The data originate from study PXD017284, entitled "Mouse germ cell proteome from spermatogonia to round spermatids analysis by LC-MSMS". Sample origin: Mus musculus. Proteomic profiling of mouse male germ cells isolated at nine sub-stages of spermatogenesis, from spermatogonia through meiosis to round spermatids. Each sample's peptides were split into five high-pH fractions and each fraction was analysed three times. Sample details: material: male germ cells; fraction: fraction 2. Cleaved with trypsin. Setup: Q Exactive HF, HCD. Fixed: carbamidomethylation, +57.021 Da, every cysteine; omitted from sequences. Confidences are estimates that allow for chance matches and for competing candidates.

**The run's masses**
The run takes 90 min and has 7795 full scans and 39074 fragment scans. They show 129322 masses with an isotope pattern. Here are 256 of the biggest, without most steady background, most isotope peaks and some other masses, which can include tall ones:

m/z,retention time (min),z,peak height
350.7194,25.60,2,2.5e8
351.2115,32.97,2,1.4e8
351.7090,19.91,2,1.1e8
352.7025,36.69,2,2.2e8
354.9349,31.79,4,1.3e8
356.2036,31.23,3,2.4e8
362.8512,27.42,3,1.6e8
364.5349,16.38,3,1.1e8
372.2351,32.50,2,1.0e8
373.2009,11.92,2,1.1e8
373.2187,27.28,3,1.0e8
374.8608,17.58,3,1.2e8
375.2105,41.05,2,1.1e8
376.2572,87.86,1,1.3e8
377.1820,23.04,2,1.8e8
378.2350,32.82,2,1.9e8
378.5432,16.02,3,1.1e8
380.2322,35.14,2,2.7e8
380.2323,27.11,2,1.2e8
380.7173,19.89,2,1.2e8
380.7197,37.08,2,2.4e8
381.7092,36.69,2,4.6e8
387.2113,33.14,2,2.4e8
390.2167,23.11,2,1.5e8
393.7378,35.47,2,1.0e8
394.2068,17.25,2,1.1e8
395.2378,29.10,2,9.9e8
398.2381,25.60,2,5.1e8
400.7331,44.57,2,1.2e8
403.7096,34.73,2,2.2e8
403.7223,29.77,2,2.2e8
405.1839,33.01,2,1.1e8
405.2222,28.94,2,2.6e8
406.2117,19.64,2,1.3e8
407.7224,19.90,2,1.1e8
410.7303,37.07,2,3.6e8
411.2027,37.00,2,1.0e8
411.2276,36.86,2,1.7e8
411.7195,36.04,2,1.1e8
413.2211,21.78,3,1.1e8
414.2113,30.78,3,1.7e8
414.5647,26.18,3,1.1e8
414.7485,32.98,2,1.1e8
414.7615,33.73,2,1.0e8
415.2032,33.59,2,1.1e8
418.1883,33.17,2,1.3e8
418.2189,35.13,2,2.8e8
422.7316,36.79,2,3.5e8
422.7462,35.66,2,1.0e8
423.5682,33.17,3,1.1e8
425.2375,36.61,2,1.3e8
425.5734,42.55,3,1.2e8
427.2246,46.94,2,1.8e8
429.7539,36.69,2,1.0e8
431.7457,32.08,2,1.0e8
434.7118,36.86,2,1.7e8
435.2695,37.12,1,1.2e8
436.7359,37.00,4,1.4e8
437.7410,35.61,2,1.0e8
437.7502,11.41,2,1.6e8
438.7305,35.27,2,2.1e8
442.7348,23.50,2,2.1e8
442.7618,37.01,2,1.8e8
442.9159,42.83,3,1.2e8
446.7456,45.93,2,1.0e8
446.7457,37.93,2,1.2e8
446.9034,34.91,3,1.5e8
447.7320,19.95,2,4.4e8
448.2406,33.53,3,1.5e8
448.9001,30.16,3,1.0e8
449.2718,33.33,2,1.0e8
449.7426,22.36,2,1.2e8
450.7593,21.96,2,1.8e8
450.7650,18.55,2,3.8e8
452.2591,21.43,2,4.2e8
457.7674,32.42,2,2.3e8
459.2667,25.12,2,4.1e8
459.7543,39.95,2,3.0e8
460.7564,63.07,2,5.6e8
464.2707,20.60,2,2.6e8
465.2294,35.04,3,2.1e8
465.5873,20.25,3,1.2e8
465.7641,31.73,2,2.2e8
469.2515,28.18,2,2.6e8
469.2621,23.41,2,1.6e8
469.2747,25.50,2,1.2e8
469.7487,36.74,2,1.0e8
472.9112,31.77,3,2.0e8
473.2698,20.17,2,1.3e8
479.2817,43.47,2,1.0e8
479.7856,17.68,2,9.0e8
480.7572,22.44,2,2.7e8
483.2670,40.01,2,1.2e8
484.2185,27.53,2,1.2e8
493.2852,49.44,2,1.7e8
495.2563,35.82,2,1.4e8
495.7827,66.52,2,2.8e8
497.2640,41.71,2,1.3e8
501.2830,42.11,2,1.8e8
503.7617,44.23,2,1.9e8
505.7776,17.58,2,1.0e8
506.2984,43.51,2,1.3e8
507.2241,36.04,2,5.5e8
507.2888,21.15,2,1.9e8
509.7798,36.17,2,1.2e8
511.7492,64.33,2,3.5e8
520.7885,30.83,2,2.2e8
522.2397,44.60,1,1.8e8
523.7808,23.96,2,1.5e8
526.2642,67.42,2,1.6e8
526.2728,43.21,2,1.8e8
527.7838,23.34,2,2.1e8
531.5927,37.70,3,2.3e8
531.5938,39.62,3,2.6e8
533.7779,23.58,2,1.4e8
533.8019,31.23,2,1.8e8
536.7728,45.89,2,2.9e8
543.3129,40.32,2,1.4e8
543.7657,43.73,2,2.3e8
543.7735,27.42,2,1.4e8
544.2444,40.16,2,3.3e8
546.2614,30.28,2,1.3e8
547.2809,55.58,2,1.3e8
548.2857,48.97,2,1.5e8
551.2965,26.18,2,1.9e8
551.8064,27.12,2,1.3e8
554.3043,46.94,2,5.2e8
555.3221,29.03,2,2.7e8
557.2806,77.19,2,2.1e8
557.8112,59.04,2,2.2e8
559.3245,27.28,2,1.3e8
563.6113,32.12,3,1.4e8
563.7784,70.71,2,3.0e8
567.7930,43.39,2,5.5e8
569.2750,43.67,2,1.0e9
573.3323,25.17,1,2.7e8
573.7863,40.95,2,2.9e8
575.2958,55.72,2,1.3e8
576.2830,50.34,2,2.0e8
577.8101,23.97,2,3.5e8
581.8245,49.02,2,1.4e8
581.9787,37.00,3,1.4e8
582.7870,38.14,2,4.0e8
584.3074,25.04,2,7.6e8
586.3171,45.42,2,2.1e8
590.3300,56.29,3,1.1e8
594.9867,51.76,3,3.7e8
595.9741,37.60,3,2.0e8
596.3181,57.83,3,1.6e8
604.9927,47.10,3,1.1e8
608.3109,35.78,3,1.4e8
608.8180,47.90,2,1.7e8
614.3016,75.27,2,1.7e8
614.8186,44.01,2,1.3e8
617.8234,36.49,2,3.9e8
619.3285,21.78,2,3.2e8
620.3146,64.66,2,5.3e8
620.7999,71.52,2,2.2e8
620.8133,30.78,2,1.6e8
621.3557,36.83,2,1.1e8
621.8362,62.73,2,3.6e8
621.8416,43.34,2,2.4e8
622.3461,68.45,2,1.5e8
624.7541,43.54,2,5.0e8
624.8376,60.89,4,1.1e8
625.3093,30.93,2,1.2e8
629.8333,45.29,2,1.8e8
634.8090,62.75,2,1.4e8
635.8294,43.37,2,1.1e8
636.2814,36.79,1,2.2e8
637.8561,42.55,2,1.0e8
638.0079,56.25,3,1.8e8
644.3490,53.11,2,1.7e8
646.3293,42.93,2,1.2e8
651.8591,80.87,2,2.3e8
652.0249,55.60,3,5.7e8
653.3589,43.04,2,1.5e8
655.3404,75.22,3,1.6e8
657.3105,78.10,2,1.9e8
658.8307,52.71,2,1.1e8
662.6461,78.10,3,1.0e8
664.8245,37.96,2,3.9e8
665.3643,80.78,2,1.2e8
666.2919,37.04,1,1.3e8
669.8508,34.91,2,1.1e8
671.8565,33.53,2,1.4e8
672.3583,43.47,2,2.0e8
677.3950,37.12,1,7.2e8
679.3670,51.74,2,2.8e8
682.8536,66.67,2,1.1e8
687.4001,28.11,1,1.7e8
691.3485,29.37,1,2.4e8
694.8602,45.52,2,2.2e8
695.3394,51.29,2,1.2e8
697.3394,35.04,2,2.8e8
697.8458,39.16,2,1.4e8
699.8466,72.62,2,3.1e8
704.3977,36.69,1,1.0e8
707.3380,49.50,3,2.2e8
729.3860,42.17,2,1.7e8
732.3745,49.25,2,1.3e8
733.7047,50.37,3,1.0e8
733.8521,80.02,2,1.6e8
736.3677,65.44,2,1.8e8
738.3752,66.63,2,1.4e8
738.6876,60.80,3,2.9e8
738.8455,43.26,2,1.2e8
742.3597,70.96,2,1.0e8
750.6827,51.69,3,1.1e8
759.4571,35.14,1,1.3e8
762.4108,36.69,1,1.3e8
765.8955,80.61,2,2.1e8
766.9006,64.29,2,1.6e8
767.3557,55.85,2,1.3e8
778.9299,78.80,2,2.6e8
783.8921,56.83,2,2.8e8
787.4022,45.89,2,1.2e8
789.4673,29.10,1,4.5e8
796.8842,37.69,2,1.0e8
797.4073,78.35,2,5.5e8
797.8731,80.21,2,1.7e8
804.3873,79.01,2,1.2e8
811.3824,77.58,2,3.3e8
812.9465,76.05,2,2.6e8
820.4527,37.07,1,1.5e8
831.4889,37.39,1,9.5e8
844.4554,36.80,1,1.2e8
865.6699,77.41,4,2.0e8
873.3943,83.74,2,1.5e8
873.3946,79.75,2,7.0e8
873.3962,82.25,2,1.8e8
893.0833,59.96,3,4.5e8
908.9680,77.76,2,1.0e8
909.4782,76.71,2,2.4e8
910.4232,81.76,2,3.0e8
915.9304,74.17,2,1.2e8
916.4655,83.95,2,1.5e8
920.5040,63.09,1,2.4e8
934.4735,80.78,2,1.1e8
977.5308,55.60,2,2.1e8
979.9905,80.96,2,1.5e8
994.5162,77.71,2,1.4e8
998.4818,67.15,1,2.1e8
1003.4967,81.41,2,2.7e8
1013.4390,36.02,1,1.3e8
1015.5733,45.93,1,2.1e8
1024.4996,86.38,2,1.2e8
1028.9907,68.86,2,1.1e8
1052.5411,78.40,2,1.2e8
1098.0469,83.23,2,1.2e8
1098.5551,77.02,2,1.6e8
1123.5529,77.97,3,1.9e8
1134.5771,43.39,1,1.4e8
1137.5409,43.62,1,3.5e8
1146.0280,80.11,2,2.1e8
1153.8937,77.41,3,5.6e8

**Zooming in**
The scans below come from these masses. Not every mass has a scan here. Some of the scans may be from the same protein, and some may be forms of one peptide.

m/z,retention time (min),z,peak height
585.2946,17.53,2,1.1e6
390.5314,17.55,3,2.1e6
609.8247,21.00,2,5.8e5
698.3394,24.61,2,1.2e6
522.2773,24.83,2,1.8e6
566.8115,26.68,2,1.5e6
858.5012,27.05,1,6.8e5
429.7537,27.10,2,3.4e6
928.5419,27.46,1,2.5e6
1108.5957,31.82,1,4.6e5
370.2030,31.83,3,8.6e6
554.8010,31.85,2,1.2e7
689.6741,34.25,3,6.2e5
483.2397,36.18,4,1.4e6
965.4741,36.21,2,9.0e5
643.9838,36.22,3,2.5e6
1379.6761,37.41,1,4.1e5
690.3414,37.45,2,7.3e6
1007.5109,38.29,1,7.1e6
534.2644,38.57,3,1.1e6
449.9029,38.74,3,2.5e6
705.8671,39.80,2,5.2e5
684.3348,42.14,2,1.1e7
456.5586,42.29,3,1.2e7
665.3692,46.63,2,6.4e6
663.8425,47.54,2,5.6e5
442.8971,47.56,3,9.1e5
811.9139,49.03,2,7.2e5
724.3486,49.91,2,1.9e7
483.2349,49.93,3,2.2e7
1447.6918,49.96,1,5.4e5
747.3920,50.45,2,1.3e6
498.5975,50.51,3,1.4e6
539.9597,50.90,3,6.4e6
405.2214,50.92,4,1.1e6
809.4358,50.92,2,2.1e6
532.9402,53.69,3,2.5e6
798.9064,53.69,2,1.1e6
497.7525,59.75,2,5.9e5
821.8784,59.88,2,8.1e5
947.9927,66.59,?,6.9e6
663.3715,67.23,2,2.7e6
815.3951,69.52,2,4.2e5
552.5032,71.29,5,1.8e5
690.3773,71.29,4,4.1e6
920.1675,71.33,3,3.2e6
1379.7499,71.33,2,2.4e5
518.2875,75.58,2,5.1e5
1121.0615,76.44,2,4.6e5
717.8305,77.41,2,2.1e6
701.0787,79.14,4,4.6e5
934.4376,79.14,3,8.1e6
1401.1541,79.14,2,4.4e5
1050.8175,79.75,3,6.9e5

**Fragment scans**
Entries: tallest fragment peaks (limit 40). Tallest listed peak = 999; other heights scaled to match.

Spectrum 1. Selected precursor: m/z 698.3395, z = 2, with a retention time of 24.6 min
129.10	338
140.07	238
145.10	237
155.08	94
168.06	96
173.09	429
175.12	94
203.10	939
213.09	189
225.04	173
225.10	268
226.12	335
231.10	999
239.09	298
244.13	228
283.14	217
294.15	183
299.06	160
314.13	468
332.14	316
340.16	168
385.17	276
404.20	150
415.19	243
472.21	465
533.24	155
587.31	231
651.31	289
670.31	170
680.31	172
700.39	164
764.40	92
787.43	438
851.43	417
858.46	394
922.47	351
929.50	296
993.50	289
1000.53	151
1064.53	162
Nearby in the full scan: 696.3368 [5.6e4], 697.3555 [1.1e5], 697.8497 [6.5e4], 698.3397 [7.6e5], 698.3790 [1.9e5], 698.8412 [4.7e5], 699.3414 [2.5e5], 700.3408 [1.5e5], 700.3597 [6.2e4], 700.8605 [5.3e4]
Matches:
1) TETAAASLTQQM(+15.99)K (prob. 99%)
Assignments: 129.10 = y1-H2O, 145.10 = internal TA-CO, 155.08 = internal TA-H2O, 173.09 = internal TA, 203.10 = a2, 213.09 = b2-H2O, 226.12 = internal TAA-H2O, 231.10 = b2, 244.13 = internal TAA, 294.15 = y2, 314.13 = b3-H2O, 332.14 = b3, 385.17 = b4-H2O, 533.24 = y4-NH3, 587.31 = y5-CH4SO, 651.31 = y5, 764.40 = y6, 787.43 = y7-CH4SO, 851.43 = y7, 858.46 = y8-CH4SO, 922.47 = y8, 929.50 = y9-CH4SO, 993.50 = y9, 1064.53 = y10

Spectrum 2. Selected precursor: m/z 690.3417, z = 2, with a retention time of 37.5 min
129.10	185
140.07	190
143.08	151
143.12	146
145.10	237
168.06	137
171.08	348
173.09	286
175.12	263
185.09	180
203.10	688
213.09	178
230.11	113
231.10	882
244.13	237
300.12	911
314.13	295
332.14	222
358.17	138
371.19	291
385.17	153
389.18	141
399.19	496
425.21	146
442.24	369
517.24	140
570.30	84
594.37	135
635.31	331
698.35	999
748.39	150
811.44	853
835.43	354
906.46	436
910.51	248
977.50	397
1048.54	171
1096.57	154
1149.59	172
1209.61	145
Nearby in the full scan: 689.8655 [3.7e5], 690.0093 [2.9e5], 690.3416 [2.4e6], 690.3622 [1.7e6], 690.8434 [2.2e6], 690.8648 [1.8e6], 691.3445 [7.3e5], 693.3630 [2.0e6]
Compared with scan 1, this peptide measures about 16.00 Da lighter. Shared peaks include that scan's b2 and b3. Shifted by that mass: that scan's y5 to 635.31, y6 to 748.39, y7 to 835.43, y8 to 906.46, y9 to 977.50.
Matches:
1) TETAAASLTQQMK (prob. 99%)
Assignments: 129.10 = y1-H2O, 203.10 = a2, 213.09 = b2-H2O, 230.11 = internal AAS, 231.10 = b2, 244.13 = internal TAA, 314.13 = b3-H2O, 332.14 = b3, 358.17 = internal TQQ, 385.17 = b4-H2O, 389.18 = y3-NH3, 517.24 = y4-NH3, 635.31 = y5, 748.39 = y6, 835.43 = y7, 906.46 = y8, 977.50 = y9, 1048.54 = y10, 1149.59 = y11

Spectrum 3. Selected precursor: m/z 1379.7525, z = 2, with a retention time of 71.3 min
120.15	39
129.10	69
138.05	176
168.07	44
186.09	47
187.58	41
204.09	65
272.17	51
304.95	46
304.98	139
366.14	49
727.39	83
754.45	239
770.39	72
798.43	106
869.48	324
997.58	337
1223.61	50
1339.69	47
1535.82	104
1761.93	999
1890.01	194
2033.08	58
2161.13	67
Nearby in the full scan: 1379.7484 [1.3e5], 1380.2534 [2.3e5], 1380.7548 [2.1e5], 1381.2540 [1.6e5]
Matches:
1) VKEQLEAAKPEPVIEEVDLANLAPR (prob. 90%)
Assignments: 272.17 = y2, 727.39 = b6, 754.45 = y7, 798.43 = b7, 869.48 = b8, 997.58 = b9, 1339.69 = y12, 1535.82 = y14, 1761.93 = y16, 1890.01 = b17, 2161.13 = y20

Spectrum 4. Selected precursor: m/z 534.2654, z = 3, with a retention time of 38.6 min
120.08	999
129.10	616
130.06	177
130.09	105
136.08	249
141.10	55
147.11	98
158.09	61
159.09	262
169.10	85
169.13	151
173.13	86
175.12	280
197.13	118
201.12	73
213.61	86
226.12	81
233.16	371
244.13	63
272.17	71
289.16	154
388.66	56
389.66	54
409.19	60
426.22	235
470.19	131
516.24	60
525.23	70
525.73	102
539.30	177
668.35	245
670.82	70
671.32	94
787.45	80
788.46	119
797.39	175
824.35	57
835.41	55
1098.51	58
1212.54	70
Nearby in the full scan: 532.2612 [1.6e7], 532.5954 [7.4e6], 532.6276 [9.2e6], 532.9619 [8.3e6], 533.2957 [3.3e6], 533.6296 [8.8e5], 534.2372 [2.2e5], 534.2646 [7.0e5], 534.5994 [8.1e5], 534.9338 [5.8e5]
Matches:
1) FIKDNWEELHNR (prob. 99%)
Assignments: 120.08 = Imm-F, 158.09 = y1-NH3, 159.09 = Imm-W, 175.12 = y1, 213.61 = y3²⁺, 233.16 = a2, 244.13 = b4-NH3²⁺, 289.16 = y2, 409.19 = y3-NH3, 426.22 = y3, 539.30 = y4, 668.35 = y5, 670.82 = y10²⁺, 671.32 = y10²⁺ iso1, 797.39 = y6, 1212.54 = y9

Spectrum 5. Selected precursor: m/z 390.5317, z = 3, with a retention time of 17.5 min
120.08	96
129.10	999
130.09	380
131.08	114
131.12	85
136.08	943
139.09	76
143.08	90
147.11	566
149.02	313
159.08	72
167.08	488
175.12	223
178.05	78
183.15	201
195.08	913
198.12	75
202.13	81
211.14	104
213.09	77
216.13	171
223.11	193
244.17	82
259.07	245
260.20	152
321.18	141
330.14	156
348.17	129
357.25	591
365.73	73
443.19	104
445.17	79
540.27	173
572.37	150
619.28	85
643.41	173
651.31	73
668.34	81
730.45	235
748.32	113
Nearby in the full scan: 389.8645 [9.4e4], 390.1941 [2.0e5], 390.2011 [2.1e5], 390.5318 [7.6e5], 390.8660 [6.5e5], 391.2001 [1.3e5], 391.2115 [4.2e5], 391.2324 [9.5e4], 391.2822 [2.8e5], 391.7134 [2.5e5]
Matches:
1) EM(+15.99)YSASKPLK (prob. 99%)
Assignments: 129.10 = y1-H2O, 130.09 = y1-NH3, 136.08 = Imm-Y, 147.11 = y1, 213.09 = b2-CH4SO, 259.07 = b2-H2O, 260.20 = y2, 357.25 = y3, 365.73 = y7²⁺, 572.37 = y5, 643.41 = y6, 730.45 = y7

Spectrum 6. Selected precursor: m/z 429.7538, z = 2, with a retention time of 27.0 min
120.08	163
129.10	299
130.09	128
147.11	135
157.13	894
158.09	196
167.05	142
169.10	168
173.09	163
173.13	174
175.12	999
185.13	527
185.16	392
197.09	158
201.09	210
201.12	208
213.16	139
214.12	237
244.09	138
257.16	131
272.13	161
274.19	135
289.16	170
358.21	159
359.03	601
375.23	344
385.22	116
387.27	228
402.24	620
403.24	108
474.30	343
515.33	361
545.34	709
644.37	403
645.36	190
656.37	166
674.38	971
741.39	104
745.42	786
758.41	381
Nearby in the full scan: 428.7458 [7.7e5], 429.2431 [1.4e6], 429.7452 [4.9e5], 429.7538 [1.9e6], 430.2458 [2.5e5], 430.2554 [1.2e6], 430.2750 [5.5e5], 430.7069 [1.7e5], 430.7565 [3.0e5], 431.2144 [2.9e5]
Matches:
1) LAEAVTVR (prob. 99%)
Assignments: 157.13 = a2, 158.09 = y1-NH3, 173.09 = internal AE-CO, 173.13 = internal VT-CO, 175.12 = y1, 185.13 = b2, 201.09 = internal AE, 201.12 = internal VT, 257.16 = y2-NH3, 274.19 = y2, 358.21 = y3-NH3, 375.23 = y3, 474.30 = y4, 545.34 = y5, 656.37 = y6-H2O, 674.38 = y6, 745.42 = y7
Further peaks fit a co-eluting peptide: VNEILNR (2+), giving 214.12 = b2, 289.16 = y2, 402.24 = y3, 515.33 = y4, 644.37 = y5, 758.41 = y6

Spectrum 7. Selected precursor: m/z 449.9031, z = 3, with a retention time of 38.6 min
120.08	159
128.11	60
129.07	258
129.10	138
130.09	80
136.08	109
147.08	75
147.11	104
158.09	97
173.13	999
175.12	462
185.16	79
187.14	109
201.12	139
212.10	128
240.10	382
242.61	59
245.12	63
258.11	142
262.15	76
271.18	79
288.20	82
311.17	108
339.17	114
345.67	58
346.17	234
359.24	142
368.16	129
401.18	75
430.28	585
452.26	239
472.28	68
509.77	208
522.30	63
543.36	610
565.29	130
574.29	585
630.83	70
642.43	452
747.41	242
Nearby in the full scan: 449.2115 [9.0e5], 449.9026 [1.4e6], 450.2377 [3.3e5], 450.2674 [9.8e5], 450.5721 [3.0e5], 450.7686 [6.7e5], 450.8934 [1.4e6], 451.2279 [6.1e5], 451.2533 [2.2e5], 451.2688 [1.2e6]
Matches:
1) SLEDRPQFISR (prob. 99%)
Assignments: 120.08 = Imm-F, 158.09 = y1-NH3, 173.13 = a2, 175.12 = y1, 201.12 = b2, 245.12 = y2-NH3, 262.15 = y2, 401.18 = internal EDR, 452.26 = y7²⁺, 509.77 = y8²⁺, 522.30 = y4, 565.29 = y9-H2O²⁺, 574.29 = y9²⁺, 630.83 = y10²⁺, 747.41 = y6

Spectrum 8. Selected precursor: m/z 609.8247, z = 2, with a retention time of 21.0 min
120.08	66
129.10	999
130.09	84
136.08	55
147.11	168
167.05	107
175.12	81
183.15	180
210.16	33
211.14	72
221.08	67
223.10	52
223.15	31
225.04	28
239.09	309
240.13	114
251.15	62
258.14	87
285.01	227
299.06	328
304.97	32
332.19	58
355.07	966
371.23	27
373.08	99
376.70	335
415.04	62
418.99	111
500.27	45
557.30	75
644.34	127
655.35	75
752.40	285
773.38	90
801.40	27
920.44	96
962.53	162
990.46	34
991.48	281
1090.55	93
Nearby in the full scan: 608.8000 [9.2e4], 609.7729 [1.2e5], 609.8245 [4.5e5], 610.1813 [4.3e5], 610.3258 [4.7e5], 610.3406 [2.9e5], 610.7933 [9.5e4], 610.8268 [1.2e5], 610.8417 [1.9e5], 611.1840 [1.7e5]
Matches:
1) KVAFESGPAGQK (prob. 99%)
Assignments: 120.08 = Imm-F, 129.10 = y1-H2O, 130.09 = y1-NH3, 147.11 = y1, 210.16 = b2-H2O, 211.14 = b2-NH3, 258.14 = y2-NH3, 332.19 = y3, 500.27 = y5, 557.30 = y6, 644.34 = y7, 773.38 = y8, 920.44 = y9, 991.48 = y10, 1090.55 = y11

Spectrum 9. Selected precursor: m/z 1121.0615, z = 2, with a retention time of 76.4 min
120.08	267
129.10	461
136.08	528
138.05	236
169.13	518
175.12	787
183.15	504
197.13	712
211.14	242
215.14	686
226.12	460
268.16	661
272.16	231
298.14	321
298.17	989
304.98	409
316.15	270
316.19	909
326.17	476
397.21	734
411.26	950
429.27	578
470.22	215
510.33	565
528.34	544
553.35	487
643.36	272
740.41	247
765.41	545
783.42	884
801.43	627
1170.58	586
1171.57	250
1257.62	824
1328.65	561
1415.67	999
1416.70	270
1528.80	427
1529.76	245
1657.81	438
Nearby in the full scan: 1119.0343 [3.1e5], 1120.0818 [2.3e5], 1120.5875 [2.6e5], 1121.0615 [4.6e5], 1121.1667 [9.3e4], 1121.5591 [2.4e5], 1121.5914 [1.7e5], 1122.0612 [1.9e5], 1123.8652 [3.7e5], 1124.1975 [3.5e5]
Matches:
1) DSIPVAELSASGPFESHDLLR selected as M+1 (prob. 90%)
Assignments: 120.08 = Imm-F, 175.12 = y1, 268.16 = internal PVA, 298.14 = b3-H2O, 298.17 = internal SIP, 316.15 = b3, 397.21 = internal PVAE, 740.41 = y6, 1170.58 = y10, 1257.62 = y11, 1328.65 = y12, 1415.67 = y13, 1528.80 = y14, 1657.81 = y15

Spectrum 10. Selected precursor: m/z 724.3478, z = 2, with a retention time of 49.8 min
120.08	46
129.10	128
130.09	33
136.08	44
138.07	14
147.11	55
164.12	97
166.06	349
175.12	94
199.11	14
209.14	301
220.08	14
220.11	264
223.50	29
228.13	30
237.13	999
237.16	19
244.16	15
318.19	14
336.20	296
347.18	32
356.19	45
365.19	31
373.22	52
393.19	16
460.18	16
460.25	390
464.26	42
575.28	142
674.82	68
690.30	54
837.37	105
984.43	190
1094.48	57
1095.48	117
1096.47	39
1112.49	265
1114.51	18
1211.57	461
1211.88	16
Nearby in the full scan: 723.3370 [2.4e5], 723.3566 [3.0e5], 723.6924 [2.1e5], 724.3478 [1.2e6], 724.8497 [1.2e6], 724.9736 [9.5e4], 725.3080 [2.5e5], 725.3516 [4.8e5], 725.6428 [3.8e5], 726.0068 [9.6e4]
Matches:
1) VHVQFFDDSPTR (prob. 99%)
Assignments: 120.08 = Imm-F, 175.12 = y1, 199.11 = internal PT, 209.14 = a2, 228.13 = internal VQ, 237.13 = b2, 318.19 = b3-H2O, 336.20 = b3, 356.19 = y3-NH3, 365.19 = internal HVQ, 373.22 = y3, 460.25 = y4, 464.26 = b4, 575.28 = y5, 674.82 = y11²⁺, 690.30 = y6, 837.37 = y7, 984.43 = y8, 1094.48 = y9-H2O, 1095.48 = y9-NH3, 1112.49 = y9, 1211.57 = y10

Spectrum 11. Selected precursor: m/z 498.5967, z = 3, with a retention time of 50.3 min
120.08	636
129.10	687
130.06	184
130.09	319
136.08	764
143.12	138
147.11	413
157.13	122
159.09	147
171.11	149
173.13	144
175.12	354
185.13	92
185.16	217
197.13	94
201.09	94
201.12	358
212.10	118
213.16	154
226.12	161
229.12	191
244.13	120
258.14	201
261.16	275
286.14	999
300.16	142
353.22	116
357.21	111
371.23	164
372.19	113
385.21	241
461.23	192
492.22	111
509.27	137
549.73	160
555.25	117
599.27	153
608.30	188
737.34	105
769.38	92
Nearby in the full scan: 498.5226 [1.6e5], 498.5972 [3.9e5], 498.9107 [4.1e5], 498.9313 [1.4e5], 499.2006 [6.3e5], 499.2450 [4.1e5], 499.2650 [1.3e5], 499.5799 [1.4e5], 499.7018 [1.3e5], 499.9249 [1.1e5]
Matches:
1) LKDISSLEFAENK (prob. 99%)
Assignments: 120.08 = Imm-F, 129.10 = y1-H2O, 130.09 = y1-NH3, 147.11 = y1, 244.13 = y2-NH3, 261.16 = y2, 357.21 = b3, 372.19 = y3-H2O, 461.23 = y4, 608.30 = y5, 737.34 = y6

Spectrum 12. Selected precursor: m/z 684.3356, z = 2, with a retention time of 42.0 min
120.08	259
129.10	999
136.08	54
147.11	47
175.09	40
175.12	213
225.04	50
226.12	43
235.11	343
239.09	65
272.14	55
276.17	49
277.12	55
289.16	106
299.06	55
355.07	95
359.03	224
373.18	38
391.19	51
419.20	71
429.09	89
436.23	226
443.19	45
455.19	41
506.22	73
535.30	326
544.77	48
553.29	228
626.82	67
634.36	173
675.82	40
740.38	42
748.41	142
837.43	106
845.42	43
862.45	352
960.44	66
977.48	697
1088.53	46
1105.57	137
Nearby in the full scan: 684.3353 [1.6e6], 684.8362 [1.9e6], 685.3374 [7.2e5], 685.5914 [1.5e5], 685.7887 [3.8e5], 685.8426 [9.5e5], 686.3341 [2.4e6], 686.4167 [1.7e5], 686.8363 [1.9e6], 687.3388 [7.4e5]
Matches:
1) DFKDNNVVFNR (prob. 99%)
Assignments: 120.08 = Imm-F, 175.12 = y1, 235.11 = a2, 272.14 = y2-NH3, 276.17 = internal FK, 289.16 = y2, 373.18 = b3-H2O, 391.19 = b3, 419.20 = y3-NH3, 436.23 = y3, 443.19 = internal DNNV, 506.22 = b4, 535.30 = y4, 544.77 = y9-NH3²⁺, 553.29 = y9²⁺, 626.82 = y10²⁺, 634.36 = y5, 675.82 = parent-NH3²⁺, 748.41 = y6, 845.42 = y7-NH3, 862.45 = y7, 960.44 = y8-NH3, 977.48 = y8, 1088.53 = y9-NH3, 1105.57 = y9

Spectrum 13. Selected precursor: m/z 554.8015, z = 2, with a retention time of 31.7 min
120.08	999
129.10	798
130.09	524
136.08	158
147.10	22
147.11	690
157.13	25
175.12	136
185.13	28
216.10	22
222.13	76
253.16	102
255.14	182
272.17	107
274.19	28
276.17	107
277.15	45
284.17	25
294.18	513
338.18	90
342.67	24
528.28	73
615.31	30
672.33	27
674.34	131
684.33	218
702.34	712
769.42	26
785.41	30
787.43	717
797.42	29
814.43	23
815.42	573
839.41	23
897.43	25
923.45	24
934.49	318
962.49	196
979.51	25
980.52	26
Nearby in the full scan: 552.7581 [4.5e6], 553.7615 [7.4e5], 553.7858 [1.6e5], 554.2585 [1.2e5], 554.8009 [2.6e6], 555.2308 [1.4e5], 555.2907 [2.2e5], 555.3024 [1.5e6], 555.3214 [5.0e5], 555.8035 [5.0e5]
Matches:
1) LREESSIFK (prob. 99%)
Assignments: 120.08 = Imm-F, 129.10 = y1-H2O, 130.09 = y1-NH3, 147.11 = y1, 253.16 = b2-NH3, 276.17 = y2-H2O, 277.15 = y2-NH3, 294.18 = y2, 342.67 = b6-H2O²⁺, 528.28 = b4, 615.31 = b5, 674.34 = a6, 684.33 = b6-H2O, 702.34 = b6, 787.43 = a7, 797.42 = b7-H2O, 815.42 = b7, 839.41 = y7, 934.49 = a8, 962.49 = b8

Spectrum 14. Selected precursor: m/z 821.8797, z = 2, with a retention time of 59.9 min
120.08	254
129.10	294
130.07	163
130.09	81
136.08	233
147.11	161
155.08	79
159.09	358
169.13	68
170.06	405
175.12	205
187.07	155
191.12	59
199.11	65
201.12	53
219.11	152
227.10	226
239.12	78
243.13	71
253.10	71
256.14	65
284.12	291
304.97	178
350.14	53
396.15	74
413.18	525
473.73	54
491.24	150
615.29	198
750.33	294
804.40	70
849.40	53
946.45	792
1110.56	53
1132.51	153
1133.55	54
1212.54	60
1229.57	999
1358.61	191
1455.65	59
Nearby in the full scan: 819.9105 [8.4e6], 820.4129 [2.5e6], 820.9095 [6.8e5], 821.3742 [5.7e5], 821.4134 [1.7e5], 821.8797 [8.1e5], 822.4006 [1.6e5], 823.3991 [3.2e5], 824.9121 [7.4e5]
Matches:
1) WPEPGEPVCVVCGR selected as M+1 (prob. 99%)
Assignments: 155.08 = internal PG, 159.09 = Imm-W, 175.12 = y1, 187.07 = internal GE, 199.11 = internal PE-CO, 227.10 = internal PE, 256.14 = a2, 413.18 = b3, 473.73 = y8²⁺, 491.24 = y4, 615.29 = y11²⁺, 750.33 = y6, 849.40 = y7, 946.45 = y8, 1132.51 = y10, 1212.54 = y11-NH3, 1229.57 = y11, 1358.61 = y12, 1455.65 = y13

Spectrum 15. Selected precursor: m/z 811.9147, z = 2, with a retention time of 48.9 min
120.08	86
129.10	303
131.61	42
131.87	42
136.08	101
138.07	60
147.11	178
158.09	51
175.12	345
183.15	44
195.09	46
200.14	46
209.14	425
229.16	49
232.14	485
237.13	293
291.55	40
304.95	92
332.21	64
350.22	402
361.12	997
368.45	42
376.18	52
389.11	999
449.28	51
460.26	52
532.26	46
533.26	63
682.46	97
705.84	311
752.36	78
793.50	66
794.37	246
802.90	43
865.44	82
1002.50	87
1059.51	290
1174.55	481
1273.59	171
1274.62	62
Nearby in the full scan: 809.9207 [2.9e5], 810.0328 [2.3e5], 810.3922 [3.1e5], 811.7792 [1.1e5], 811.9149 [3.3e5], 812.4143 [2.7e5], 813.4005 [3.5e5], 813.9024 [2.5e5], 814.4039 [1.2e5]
Matches:
1) LVHVDGHLYELDGR (prob. 99%)
Assignments: 136.08 = Imm-Y, 158.09 = y1-NH3, 175.12 = y1, 195.09 = internal GH, 209.14 = internal VH-CO, 232.14 = y2, 237.13 = internal VH, 332.21 = b3-H2O, 350.22 = b3, 449.28 = b4, 460.26 = y4, 705.84 = y12²⁺, 752.36 = y6, 802.90 = parent-H2O²⁺, 865.44 = y7, 1002.50 = y8, 1059.51 = y9, 1174.55 = y10, 1273.59 = y11

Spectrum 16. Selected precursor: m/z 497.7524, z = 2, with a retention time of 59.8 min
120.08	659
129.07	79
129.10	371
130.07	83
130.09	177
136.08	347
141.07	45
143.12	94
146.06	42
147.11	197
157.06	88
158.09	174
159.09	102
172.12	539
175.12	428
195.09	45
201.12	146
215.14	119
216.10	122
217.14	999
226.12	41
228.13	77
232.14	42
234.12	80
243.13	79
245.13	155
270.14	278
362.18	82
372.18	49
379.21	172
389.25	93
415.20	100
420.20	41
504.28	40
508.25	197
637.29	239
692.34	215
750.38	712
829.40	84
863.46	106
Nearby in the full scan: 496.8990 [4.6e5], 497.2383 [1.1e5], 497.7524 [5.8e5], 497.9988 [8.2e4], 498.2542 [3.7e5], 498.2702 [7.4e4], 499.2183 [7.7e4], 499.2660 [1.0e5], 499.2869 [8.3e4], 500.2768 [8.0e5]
Matches:
1) MILEEFGR (prob. 99%)
Assignments: 120.08 = Imm-F, 158.09 = y1-NH3, 175.12 = y1, 215.14 = internal LE-CO, 217.14 = a2, 232.14 = y2, 243.13 = internal LE, 245.13 = b2, 362.18 = y3-NH3, 372.18 = internal LEE, 379.21 = y3, 508.25 = y4, 637.29 = y5, 750.38 = y6, 863.46 = y7

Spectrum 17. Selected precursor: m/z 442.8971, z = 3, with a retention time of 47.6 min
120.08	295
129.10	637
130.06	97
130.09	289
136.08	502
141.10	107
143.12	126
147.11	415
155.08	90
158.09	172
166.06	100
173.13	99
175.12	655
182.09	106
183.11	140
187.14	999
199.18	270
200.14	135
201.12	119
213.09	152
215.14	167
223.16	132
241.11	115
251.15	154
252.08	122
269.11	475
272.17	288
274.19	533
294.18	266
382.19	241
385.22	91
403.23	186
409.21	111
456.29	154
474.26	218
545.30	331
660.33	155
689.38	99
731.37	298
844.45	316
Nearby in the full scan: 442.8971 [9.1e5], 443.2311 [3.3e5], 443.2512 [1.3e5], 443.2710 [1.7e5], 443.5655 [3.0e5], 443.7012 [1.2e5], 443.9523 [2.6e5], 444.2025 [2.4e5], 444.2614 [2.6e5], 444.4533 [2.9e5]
Matches:
1) TLMHLADAAEVR (prob. 99%)
Assignments: 158.09 = y1-NH3, 175.12 = y1, 187.14 = a2, 215.14 = b2, 223.16 = internal HL-CO, 241.11 = internal MH-CO, 251.15 = internal HL, 269.11 = internal MH, 274.19 = y2, 382.19 = internal LMH, 385.22 = y3-H2O, 403.23 = y3, 474.26 = y4, 545.30 = y5, 660.33 = y6, 731.37 = y7, 844.45 = y8

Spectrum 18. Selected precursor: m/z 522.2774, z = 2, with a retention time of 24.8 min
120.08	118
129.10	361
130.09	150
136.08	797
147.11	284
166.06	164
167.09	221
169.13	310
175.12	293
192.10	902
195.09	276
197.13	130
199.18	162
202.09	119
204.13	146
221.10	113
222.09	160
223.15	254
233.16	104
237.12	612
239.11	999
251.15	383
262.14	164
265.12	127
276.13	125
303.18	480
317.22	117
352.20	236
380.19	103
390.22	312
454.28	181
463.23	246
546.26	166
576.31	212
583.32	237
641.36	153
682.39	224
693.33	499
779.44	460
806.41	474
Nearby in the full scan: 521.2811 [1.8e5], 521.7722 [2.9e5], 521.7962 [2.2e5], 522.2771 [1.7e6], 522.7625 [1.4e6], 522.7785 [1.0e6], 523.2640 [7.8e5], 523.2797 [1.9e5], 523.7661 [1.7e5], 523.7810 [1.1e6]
Matches:
1) YTPVEHLGK (prob. 99%)
Assignments: 129.10 = y1-H2O, 130.09 = y1-NH3, 136.08 = Imm-Y, 147.11 = y1, 204.13 = y2, 237.12 = a2, 265.12 = b2, 317.22 = y3, 380.19 = internal EHL, 390.22 = y7²⁺, 454.28 = y4, 463.23 = internal PVEH, 576.31 = internal PVEHL, 583.32 = y5, 682.39 = y6, 779.44 = y7

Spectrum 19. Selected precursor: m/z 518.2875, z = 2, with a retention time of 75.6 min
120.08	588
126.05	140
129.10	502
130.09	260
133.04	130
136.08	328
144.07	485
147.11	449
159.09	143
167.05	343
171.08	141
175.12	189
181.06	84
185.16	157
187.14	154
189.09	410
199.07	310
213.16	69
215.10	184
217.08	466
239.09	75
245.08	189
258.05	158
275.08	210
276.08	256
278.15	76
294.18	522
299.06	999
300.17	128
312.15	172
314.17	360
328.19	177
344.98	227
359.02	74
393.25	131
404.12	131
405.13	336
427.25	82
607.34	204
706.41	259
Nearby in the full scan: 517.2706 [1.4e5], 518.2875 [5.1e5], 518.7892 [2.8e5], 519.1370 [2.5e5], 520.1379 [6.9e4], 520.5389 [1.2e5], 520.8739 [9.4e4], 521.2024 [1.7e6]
Matches:
1) DTLVDVVFK (prob. 99%)
Assignments: 120.08 = Imm-F, 129.10 = y1-H2O, 130.09 = y1-NH3, 147.11 = y1, 189.09 = a2, 199.07 = b2-H2O, 217.08 = b2, 294.18 = y2, 312.15 = b3-H2O, 314.17 = internal VDV, 328.19 = internal LVD, 393.25 = y3, 427.25 = internal LVDV, 607.34 = y5, 706.41 = y6

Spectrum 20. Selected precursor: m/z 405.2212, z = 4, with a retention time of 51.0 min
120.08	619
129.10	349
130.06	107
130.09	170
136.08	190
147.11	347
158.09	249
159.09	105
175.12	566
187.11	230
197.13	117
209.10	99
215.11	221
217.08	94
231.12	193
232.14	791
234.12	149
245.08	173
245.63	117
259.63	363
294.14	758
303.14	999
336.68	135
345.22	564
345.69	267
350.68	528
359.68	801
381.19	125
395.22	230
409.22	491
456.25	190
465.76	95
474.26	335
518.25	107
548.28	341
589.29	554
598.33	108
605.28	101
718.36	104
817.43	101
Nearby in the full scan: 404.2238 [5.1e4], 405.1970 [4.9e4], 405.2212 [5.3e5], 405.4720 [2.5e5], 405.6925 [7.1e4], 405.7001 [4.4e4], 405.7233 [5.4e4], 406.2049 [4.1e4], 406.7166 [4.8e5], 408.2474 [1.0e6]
Matches:
1) HATAHSLVLVDELGR (prob. 99%)
Assignments: 158.09 = y1-NH3, 175.12 = y1, 209.10 = b2, 215.11 = y2-NH3, 217.08 = internal DE-CO, 232.14 = y2, 245.08 = internal DE, 259.63 = b5²⁺, 294.14 = b6-H2O²⁺, 303.14 = b6²⁺, 345.22 = y3, 350.68 = b7-H2O²⁺, 359.68 = b7²⁺, 381.19 = b4, 409.22 = b8²⁺, 456.25 = y4-H2O, 465.76 = b9²⁺, 474.26 = y4, 518.25 = b5, 589.29 = y5, 605.28 = b6, 718.36 = b7, 817.43 = b8

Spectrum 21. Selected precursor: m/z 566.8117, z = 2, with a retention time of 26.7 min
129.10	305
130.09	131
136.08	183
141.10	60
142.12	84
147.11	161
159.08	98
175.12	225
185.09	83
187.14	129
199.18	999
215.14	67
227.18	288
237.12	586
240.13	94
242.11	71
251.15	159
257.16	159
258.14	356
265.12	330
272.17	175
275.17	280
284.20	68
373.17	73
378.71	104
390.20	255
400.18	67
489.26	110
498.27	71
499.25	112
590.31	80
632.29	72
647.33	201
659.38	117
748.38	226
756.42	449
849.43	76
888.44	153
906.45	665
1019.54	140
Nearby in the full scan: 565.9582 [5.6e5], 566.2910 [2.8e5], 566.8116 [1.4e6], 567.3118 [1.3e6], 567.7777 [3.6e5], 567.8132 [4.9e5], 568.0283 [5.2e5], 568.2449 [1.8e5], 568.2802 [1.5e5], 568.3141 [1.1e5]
Matches:
1) ILGTTGTVDQK (prob. 99%)
Assignments: 129.10 = y1-H2O, 130.09 = y1-NH3, 147.11 = y1, 159.08 = internal GT, 199.18 = a2, 227.18 = b2, 257.16 = y2-H2O, 258.14 = y2-NH3, 275.17 = y2, 284.20 = b3, 373.17 = y3-NH3, 390.20 = y3, 489.26 = y4, 590.31 = y5, 647.33 = y6, 748.38 = y7, 849.43 = y8, 888.44 = y9-H2O, 906.45 = y9, 1019.54 = y10

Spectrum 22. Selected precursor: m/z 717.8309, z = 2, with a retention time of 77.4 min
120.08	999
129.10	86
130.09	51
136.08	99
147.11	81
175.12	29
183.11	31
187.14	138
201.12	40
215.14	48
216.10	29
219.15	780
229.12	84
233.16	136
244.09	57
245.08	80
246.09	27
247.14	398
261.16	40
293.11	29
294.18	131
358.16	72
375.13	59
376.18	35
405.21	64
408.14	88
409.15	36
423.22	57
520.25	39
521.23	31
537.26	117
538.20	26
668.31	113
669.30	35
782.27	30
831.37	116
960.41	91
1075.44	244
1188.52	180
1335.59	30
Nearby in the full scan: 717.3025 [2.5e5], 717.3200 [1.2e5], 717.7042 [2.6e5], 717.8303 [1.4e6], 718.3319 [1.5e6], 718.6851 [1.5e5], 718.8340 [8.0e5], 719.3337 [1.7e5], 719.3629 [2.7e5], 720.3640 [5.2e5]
Matches:
1) VFLDEYMNEFK (prob. 99%)
Assignments: 120.08 = Imm-F, 129.10 = y1-H2O, 130.09 = y1-NH3, 136.08 = Imm-Y, 147.11 = y1, 201.12 = internal LD-CO, 216.10 = internal NE-CO, 219.15 = a2, 229.12 = internal LD, 233.16 = internal FL-CO, 244.09 = internal NE, 245.08 = internal DE, 246.09 = internal MN, 247.14 = b2, 261.16 = internal FL, 293.11 = internal EY, 294.18 = y2, 358.16 = internal LDE, 375.13 = internal MNE, 376.18 = internal FLD, 405.21 = y3-H2O, 408.14 = internal DEY, 423.22 = y3, 537.26 = y4, 538.20 = internal EYMN, 668.31 = y5, 831.37 = y6, 960.41 = y7, 1075.44 = y8, 1188.52 = y9, 1335.59 = y10

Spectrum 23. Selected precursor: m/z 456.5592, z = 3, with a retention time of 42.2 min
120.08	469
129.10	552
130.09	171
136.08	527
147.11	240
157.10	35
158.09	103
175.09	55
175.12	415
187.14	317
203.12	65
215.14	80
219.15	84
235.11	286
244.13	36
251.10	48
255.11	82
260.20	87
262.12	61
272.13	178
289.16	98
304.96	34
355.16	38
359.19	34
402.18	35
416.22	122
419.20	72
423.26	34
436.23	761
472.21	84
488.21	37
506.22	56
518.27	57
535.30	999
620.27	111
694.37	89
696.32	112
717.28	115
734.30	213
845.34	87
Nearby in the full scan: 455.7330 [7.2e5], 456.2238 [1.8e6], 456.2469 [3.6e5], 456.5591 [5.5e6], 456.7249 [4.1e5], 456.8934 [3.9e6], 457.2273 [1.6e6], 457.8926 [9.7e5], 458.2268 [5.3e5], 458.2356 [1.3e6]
Same neutral mass as scan 12, at another charge and at about the same time. Recurring here: scan 12's b4, y1, y2, y3 and y4.
Matches:
1) DFKDNNVVFNR (prob. 99%)
Assignments: 120.08 = Imm-F, 158.09 = y1-NH3, 175.12 = y1, 235.11 = a2, 244.13 = internal KD, 262.12 = internal FN, 272.13 = y2-NH3, 289.16 = y2, 419.20 = y3-NH3, 436.23 = y3, 472.21 = internal KDNN, 488.21 = b4-H2O, 506.22 = b4, 518.27 = y4-NH3, 535.30 = y4, 620.27 = b5, 717.28 = b6-NH3, 734.30 = b6

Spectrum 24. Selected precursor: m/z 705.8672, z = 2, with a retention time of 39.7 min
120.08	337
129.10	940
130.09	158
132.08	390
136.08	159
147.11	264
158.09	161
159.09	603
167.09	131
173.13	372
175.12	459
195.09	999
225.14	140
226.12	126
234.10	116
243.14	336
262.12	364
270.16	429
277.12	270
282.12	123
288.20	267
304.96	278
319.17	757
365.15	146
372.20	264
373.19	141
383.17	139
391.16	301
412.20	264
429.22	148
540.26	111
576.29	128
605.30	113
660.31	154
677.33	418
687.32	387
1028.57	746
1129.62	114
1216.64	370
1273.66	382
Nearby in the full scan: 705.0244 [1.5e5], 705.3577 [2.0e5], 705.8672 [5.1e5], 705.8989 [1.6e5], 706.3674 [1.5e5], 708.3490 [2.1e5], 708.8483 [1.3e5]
Matches:
1) HGSTPVTILADGSR (prob. 90%)
Assignments: 158.09 = y1-NH3, 167.09 = a2, 175.12 = y1, 195.09 = b2, 282.12 = b3, 319.17 = y3, 365.15 = b4-H2O, 383.17 = b4, 1028.57 = y10, 1129.62 = y11, 1216.64 = y12, 1273.66 = y13

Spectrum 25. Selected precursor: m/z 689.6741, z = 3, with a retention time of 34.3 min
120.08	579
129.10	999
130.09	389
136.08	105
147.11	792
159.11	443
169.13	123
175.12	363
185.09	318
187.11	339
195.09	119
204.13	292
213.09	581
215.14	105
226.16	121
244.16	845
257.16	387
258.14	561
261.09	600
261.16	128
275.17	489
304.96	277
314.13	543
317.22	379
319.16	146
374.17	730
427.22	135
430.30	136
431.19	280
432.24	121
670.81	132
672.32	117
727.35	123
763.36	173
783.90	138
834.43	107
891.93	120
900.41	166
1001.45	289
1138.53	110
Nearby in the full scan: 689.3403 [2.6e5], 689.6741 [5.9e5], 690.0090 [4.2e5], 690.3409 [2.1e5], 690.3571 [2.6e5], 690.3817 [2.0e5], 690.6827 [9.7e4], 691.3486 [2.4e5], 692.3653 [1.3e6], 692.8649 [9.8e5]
Matches:
1) VSPDTLLTTHTHSAGSADQK selected as M+1 (prob. 99%)
Assignments: 129.10 = y1-H2O, 130.09 = y1-NH3, 147.11 = y1, 159.11 = a2, 187.11 = b2, 257.16 = y2-H2O, 258.14 = y2-NH3, 275.17 = y2, 314.13 = internal PDT, 427.22 = internal PDTL, 670.81 = y13²⁺, 727.35 = y14²⁺, 763.36 = y8, 783.90 = y15²⁺, 834.43 = y16²⁺, 891.93 = y17²⁺, 900.41 = y9, 1001.45 = y10, 1138.53 = y11

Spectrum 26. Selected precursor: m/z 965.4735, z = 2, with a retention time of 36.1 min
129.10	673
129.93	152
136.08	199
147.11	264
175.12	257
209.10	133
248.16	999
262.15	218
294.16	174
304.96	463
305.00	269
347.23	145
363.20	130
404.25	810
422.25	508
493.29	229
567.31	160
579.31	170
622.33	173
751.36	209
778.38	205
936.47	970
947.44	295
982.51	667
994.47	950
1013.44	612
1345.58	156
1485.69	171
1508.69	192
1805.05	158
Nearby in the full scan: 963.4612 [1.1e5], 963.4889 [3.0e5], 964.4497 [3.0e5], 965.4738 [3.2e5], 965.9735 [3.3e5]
Matches:
1) KGVHAEEGWPNSAYGVTK (prob. 99%)
Assignments: 129.10 = y1-H2O, 136.08 = Imm-Y, 147.11 = y1, 209.10 = internal HA, 248.16 = y2, 294.16 = internal GVH, 347.23 = y3, 404.25 = y4, 422.25 = b4, 493.29 = b5, 567.31 = y5, 622.33 = b6, 751.36 = b7, 936.47 = y9, 994.47 = b9, 1508.69 = y14

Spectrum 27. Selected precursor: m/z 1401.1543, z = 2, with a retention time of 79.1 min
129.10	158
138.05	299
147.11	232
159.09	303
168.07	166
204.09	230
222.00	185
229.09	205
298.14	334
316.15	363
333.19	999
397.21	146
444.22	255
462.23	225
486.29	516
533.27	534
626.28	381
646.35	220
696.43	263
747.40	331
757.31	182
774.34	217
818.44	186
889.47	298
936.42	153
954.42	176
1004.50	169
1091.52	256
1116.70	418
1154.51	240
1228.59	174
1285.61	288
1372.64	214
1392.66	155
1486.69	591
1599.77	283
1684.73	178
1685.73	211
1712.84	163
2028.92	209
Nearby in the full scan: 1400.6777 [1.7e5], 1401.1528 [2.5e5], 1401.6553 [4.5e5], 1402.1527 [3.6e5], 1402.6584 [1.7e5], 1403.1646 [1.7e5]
Matches:
1) VDTVNNMADELINSGHSDAATIAEWK (prob. 99%)
Assignments: 129.10 = y1-H2O, 147.11 = y1, 159.09 = Imm-W, 229.09 = internal NN, 298.14 = b3-H2O, 316.15 = b3, 333.19 = y2, 397.21 = b4-H2O, 444.22 = y3-H2O, 462.23 = y3, 533.27 = y4, 626.28 = b6-NH3, 646.35 = y5, 747.40 = y6, 757.31 = b7-NH3, 774.34 = b7, 818.44 = y7, 889.47 = y8, 1004.50 = y9, 1091.52 = y10, 1228.59 = y11, 1285.61 = y12, 1372.64 = y13, 1486.69 = y14, 1599.77 = y15, 1712.84 = y16

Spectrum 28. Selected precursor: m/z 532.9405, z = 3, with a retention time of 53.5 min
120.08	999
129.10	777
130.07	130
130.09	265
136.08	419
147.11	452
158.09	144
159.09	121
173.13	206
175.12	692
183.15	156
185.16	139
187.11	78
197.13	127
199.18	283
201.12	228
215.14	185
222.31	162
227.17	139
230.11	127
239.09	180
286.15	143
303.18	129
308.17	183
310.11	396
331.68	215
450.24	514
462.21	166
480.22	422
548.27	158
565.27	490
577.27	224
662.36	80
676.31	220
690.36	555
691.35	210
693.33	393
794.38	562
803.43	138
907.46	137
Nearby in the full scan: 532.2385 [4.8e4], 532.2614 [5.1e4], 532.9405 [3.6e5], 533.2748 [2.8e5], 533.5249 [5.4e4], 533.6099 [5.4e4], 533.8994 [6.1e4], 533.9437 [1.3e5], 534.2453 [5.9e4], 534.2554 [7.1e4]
Matches:
1) GLHGDPLLTQDFQR (prob. 99%)
Assignments: 120.08 = Imm-F, 158.09 = y1-NH3, 175.12 = y1, 197.13 = internal LT-H2O, 199.18 = internal LL-CO, 215.14 = internal LT, 227.17 = internal LL, 230.11 = internal TQ, 286.15 = y2-NH3, 303.18 = y2, 308.17 = b3, 310.11 = internal HGD, 450.24 = y3, 462.21 = b5-H2O, 480.22 = b5, 565.27 = y4, 577.27 = b6, 662.36 = a7, 676.31 = y5-NH3, 690.36 = b7, 693.33 = y5, 794.38 = y6, 803.43 = b8, 907.46 = y7

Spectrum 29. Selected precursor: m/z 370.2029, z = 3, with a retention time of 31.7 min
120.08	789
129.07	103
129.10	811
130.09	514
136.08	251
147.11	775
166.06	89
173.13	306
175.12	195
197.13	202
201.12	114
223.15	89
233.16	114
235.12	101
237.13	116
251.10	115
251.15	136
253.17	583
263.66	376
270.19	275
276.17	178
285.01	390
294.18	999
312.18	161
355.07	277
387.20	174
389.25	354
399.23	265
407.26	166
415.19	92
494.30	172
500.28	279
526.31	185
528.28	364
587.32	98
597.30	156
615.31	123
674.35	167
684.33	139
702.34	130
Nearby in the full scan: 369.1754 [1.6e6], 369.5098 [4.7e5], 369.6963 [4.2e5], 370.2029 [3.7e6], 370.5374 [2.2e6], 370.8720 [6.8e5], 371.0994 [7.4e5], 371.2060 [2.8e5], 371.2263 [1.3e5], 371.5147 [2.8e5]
Same neutral mass as scan 13, in a different charge state and at about the same time. Shared peaks include that scan's b4, b5, b6, y1 and y2.
Matches:
1) LREESSIFK (prob. 99%)
Assignments: 120.08 = Imm-F, 129.10 = y1-H2O, 130.09 = y1-NH3, 147.11 = y1, 173.13 = internal SI-CO, 201.12 = internal SI, 253.17 = b2-NH3, 270.19 = b2, 276.17 = y2-H2O, 294.18 = y2, 399.23 = b3, 407.26 = y3, 415.19 = internal REE, 494.30 = y4, 500.28 = a4, 528.28 = b4, 597.30 = b5-H2O, 615.31 = b5, 674.35 = a6, 684.33 = b6-H2O, 702.34 = b6

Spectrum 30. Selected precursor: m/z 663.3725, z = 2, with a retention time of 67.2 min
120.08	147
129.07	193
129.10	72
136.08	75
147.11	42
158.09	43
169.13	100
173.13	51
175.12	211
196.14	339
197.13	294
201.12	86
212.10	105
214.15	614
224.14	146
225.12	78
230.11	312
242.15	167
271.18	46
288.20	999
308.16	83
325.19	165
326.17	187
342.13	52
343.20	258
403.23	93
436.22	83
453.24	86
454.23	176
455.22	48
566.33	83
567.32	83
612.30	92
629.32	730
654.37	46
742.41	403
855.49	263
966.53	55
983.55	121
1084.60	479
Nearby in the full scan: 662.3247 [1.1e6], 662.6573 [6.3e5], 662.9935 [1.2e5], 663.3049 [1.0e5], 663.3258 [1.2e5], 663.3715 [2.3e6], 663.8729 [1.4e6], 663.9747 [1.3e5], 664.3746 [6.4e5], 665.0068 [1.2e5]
Matches:
1) QITQLLPEDLR (prob. 99%)
Assignments: 158.09 = y1-NH3, 175.12 = y1, 212.10 = internal TQ-H2O, 214.15 = a2, 224.14 = b2-H2O, 225.12 = b2-NH3, 230.11 = internal TQ, 242.15 = b2, 271.18 = y2-NH3, 288.20 = y2, 325.19 = b3-H2O, 326.17 = b3-NH3, 342.13 = internal PED, 343.20 = b3, 403.23 = y3, 453.24 = b4-H2O, 454.23 = b4-NH3, 566.33 = b5-H2O, 567.32 = b5-NH3, 612.30 = y5-NH3, 629.32 = y5, 654.37 = parent-H2O²⁺, 742.41 = y6, 855.49 = y7, 966.53 = y8-NH3, 983.55 = y8, 1084.60 = y9

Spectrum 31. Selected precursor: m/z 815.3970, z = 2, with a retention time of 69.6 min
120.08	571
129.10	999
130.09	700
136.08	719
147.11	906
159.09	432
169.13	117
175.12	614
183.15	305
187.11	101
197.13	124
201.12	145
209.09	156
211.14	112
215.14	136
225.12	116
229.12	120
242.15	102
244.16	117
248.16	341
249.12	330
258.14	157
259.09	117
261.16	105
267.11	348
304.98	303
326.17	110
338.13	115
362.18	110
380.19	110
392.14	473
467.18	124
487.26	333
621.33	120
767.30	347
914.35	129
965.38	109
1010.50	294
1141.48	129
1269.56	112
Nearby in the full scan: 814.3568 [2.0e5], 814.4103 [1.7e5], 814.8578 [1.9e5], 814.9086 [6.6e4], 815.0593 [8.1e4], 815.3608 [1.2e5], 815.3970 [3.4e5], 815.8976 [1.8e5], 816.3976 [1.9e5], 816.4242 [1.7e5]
Matches:
1) (-17.03)-QPEEYHFLNQITK (prob. 99%)
Assignments: 120.08 = Imm-F, 129.10 = y1-H2O, 130.09 = y1-NH3, 136.08 = Imm-Y, 147.11 = y1, 209.09 = b2, 248.16 = y2, 338.13 = b3, 467.18 = b4, 767.30 = b6, 914.35 = b7, 1269.56 = b10

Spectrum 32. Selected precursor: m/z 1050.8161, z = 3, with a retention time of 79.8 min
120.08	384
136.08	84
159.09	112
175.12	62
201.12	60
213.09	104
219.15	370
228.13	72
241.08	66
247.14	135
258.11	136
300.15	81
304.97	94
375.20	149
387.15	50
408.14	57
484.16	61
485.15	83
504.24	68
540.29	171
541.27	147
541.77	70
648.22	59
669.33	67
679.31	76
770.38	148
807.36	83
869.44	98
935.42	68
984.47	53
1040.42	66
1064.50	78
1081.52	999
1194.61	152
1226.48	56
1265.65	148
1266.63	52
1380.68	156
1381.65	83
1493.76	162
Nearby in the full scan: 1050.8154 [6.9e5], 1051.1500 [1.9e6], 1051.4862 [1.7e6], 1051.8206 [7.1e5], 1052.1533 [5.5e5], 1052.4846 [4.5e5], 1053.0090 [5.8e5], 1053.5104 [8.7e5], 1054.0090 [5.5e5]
Matches:
1) FVQEEDYEWGSSSILDALPDVTEHQQK (prob. 99%)
Assignments: 120.08 = Imm-F, 136.08 = Imm-Y, 159.09 = Imm-W, 201.12 = internal SI, 213.09 = internal PD, 219.15 = a2, 228.13 = internal VQ, 247.14 = b2, 258.11 = internal QE, 300.15 = internal LDA, 375.20 = b3, 387.15 = internal QEE, 408.14 = internal EDY, 504.24 = b4, 540.29 = y4, 669.33 = y5, 770.38 = y6, 869.44 = y7, 984.47 = y8, 1040.42 = b8, 1064.50 = y9-NH3, 1081.52 = y9, 1194.61 = y10, 1226.48 = b9, 1265.65 = y11, 1380.68 = y12, 1493.76 = y13

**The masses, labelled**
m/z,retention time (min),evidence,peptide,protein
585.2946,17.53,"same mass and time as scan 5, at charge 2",EM(+15.99)YSASKPLK,Ahcy
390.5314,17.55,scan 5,EM(+15.99)YSASKPLK,Ahcy
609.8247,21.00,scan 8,KVAFESGPAGQK,Alms1
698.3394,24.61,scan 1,TETAAASLTQQM(+15.99)K,Cep55
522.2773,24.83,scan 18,YTPVEHLGK,Alms1
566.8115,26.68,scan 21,ILGTTGTVDQK,Alms1
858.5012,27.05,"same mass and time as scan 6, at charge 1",LAEAVTVR,Myo9a
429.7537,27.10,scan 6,LAEAVTVR,Myo9a
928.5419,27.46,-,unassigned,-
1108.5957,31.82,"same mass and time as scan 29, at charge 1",LREESSIFK,Cep55
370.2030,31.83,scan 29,LREESSIFK,Cep55
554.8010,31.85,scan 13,LREESSIFK,Cep55
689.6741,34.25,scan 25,VSPDTLLTTHTHSAGSADQK selected as M+1,Alms1
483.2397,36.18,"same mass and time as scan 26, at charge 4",KGVHAEEGWPNSAYGVTK,Cbr1
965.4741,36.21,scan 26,KGVHAEEGWPNSAYGVTK,Cbr1
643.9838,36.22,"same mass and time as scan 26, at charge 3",KGVHAEEGWPNSAYGVTK,Cbr1
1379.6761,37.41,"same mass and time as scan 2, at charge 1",TETAAASLTQQMK,Cep55
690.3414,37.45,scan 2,TETAAASLTQQMK,Cep55
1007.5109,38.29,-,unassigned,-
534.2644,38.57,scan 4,FIKDNWEELHNR,Npepps
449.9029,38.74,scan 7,SLEDRPQFISR,Myo9a
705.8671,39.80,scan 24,HGSTPVTILADGSR,Alms1
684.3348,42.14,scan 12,DFKDNNVVFNR,Timm44
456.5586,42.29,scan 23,DFKDNNVVFNR,Timm44
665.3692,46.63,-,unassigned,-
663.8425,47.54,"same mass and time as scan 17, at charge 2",TLMHLADAAEVR,Lin54
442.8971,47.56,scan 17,TLMHLADAAEVR,Lin54
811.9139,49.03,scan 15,LVHVDGHLYELDGR,Uchl3
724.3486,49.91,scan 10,VHVQFFDDSPTR,Msh6
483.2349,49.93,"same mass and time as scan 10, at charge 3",VHVQFFDDSPTR,Msh6
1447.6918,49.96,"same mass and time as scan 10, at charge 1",VHVQFFDDSPTR,Msh6
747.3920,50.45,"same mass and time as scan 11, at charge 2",LKDISSLEFAENK,Myo9a
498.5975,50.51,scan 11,LKDISSLEFAENK,Myo9a
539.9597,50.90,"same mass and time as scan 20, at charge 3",HATAHSLVLVDELGR,Msh6
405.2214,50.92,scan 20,HATAHSLVLVDELGR,Msh6
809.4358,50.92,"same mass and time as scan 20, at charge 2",HATAHSLVLVDELGR,Msh6
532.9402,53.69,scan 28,GLHGDPLLTQDFQR,Dcaf5
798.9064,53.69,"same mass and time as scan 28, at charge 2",GLHGDPLLTQDFQR,Dcaf5
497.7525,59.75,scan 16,MILEEFGR,Lin54 (or a close relative)
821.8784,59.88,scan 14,WPEPGEPVCVVCGR selected as M+1,Ddx59
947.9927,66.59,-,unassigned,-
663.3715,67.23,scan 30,QITQLLPEDLR,Hddc2
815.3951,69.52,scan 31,(-17.03)-QPEEYHFLNQITK,Myo9a
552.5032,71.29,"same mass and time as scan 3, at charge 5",VKEQLEAAKPEPVIEEVDLANLAPR,Ccdc12
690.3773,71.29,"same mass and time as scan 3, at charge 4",VKEQLEAAKPEPVIEEVDLANLAPR,Ccdc12
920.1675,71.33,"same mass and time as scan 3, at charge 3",VKEQLEAAKPEPVIEEVDLANLAPR,Ccdc12
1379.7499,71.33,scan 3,VKEQLEAAKPEPVIEEVDLANLAPR,Ccdc12
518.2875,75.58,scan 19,DTLVDVVFK,Myo9a
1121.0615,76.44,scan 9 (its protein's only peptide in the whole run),DSIPVAELSASGPFESHDLLR selected as M+1,Pomp (rests on one peptide)
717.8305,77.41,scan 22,VFLDEYMNEFK,Myo9a
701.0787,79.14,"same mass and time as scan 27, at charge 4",VDTVNNMADELINSGHSDAATIAEWK,Sptbn1
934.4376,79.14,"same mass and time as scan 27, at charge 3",VDTVNNMADELINSGHSDAATIAEWK,Sptbn1
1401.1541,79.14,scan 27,VDTVNNMADELINSGHSDAATIAEWK,Sptbn1
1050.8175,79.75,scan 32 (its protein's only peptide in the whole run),FVQEEDYEWGSSSILDALPDVTEHQQK,Topbp1 (rests on one peptide)

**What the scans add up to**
- Scans 1, 2, 13 and 29: 2 peptides of Centrosomal protein of 55 kDa (Cep55, Q8BT07). These scans cover residues 209-221 and 306-314 of its 462 residues.
- Scans 6, 7, 11, 19, 22 and 31: 6 peptides of Unconventional myosin-IXa (Myo9a, Q8C170). These scans cover residues 357-369, 488-495, 1889-1897, 1961-1971, 2257-2269 and 2474-2484 of its 2542 residues.
- Scans 8, 18, 21, 24 and 25: 5 peptides of Centrosome-associated protein ALMS1 (Alms1, Q8K4E0). These scans cover residues 117-125, 400-419, 612-623, 747-757 and 1933-1946 of its 3251 residues.
- Scans 10 and 20: 2 peptides of DNA mismatch repair protein Msh6 (Msh6, P54276). These scans cover residues 129-140 and 1201-1215 of its 1358 residues.
- Scans 16 and 17: 2 peptides of Protein lin-54 homolog (Lin54, Q571G4). These scans cover residues 640-651 and 721-728 of its 749 residues. 1 of the peptides could also come from a close relative.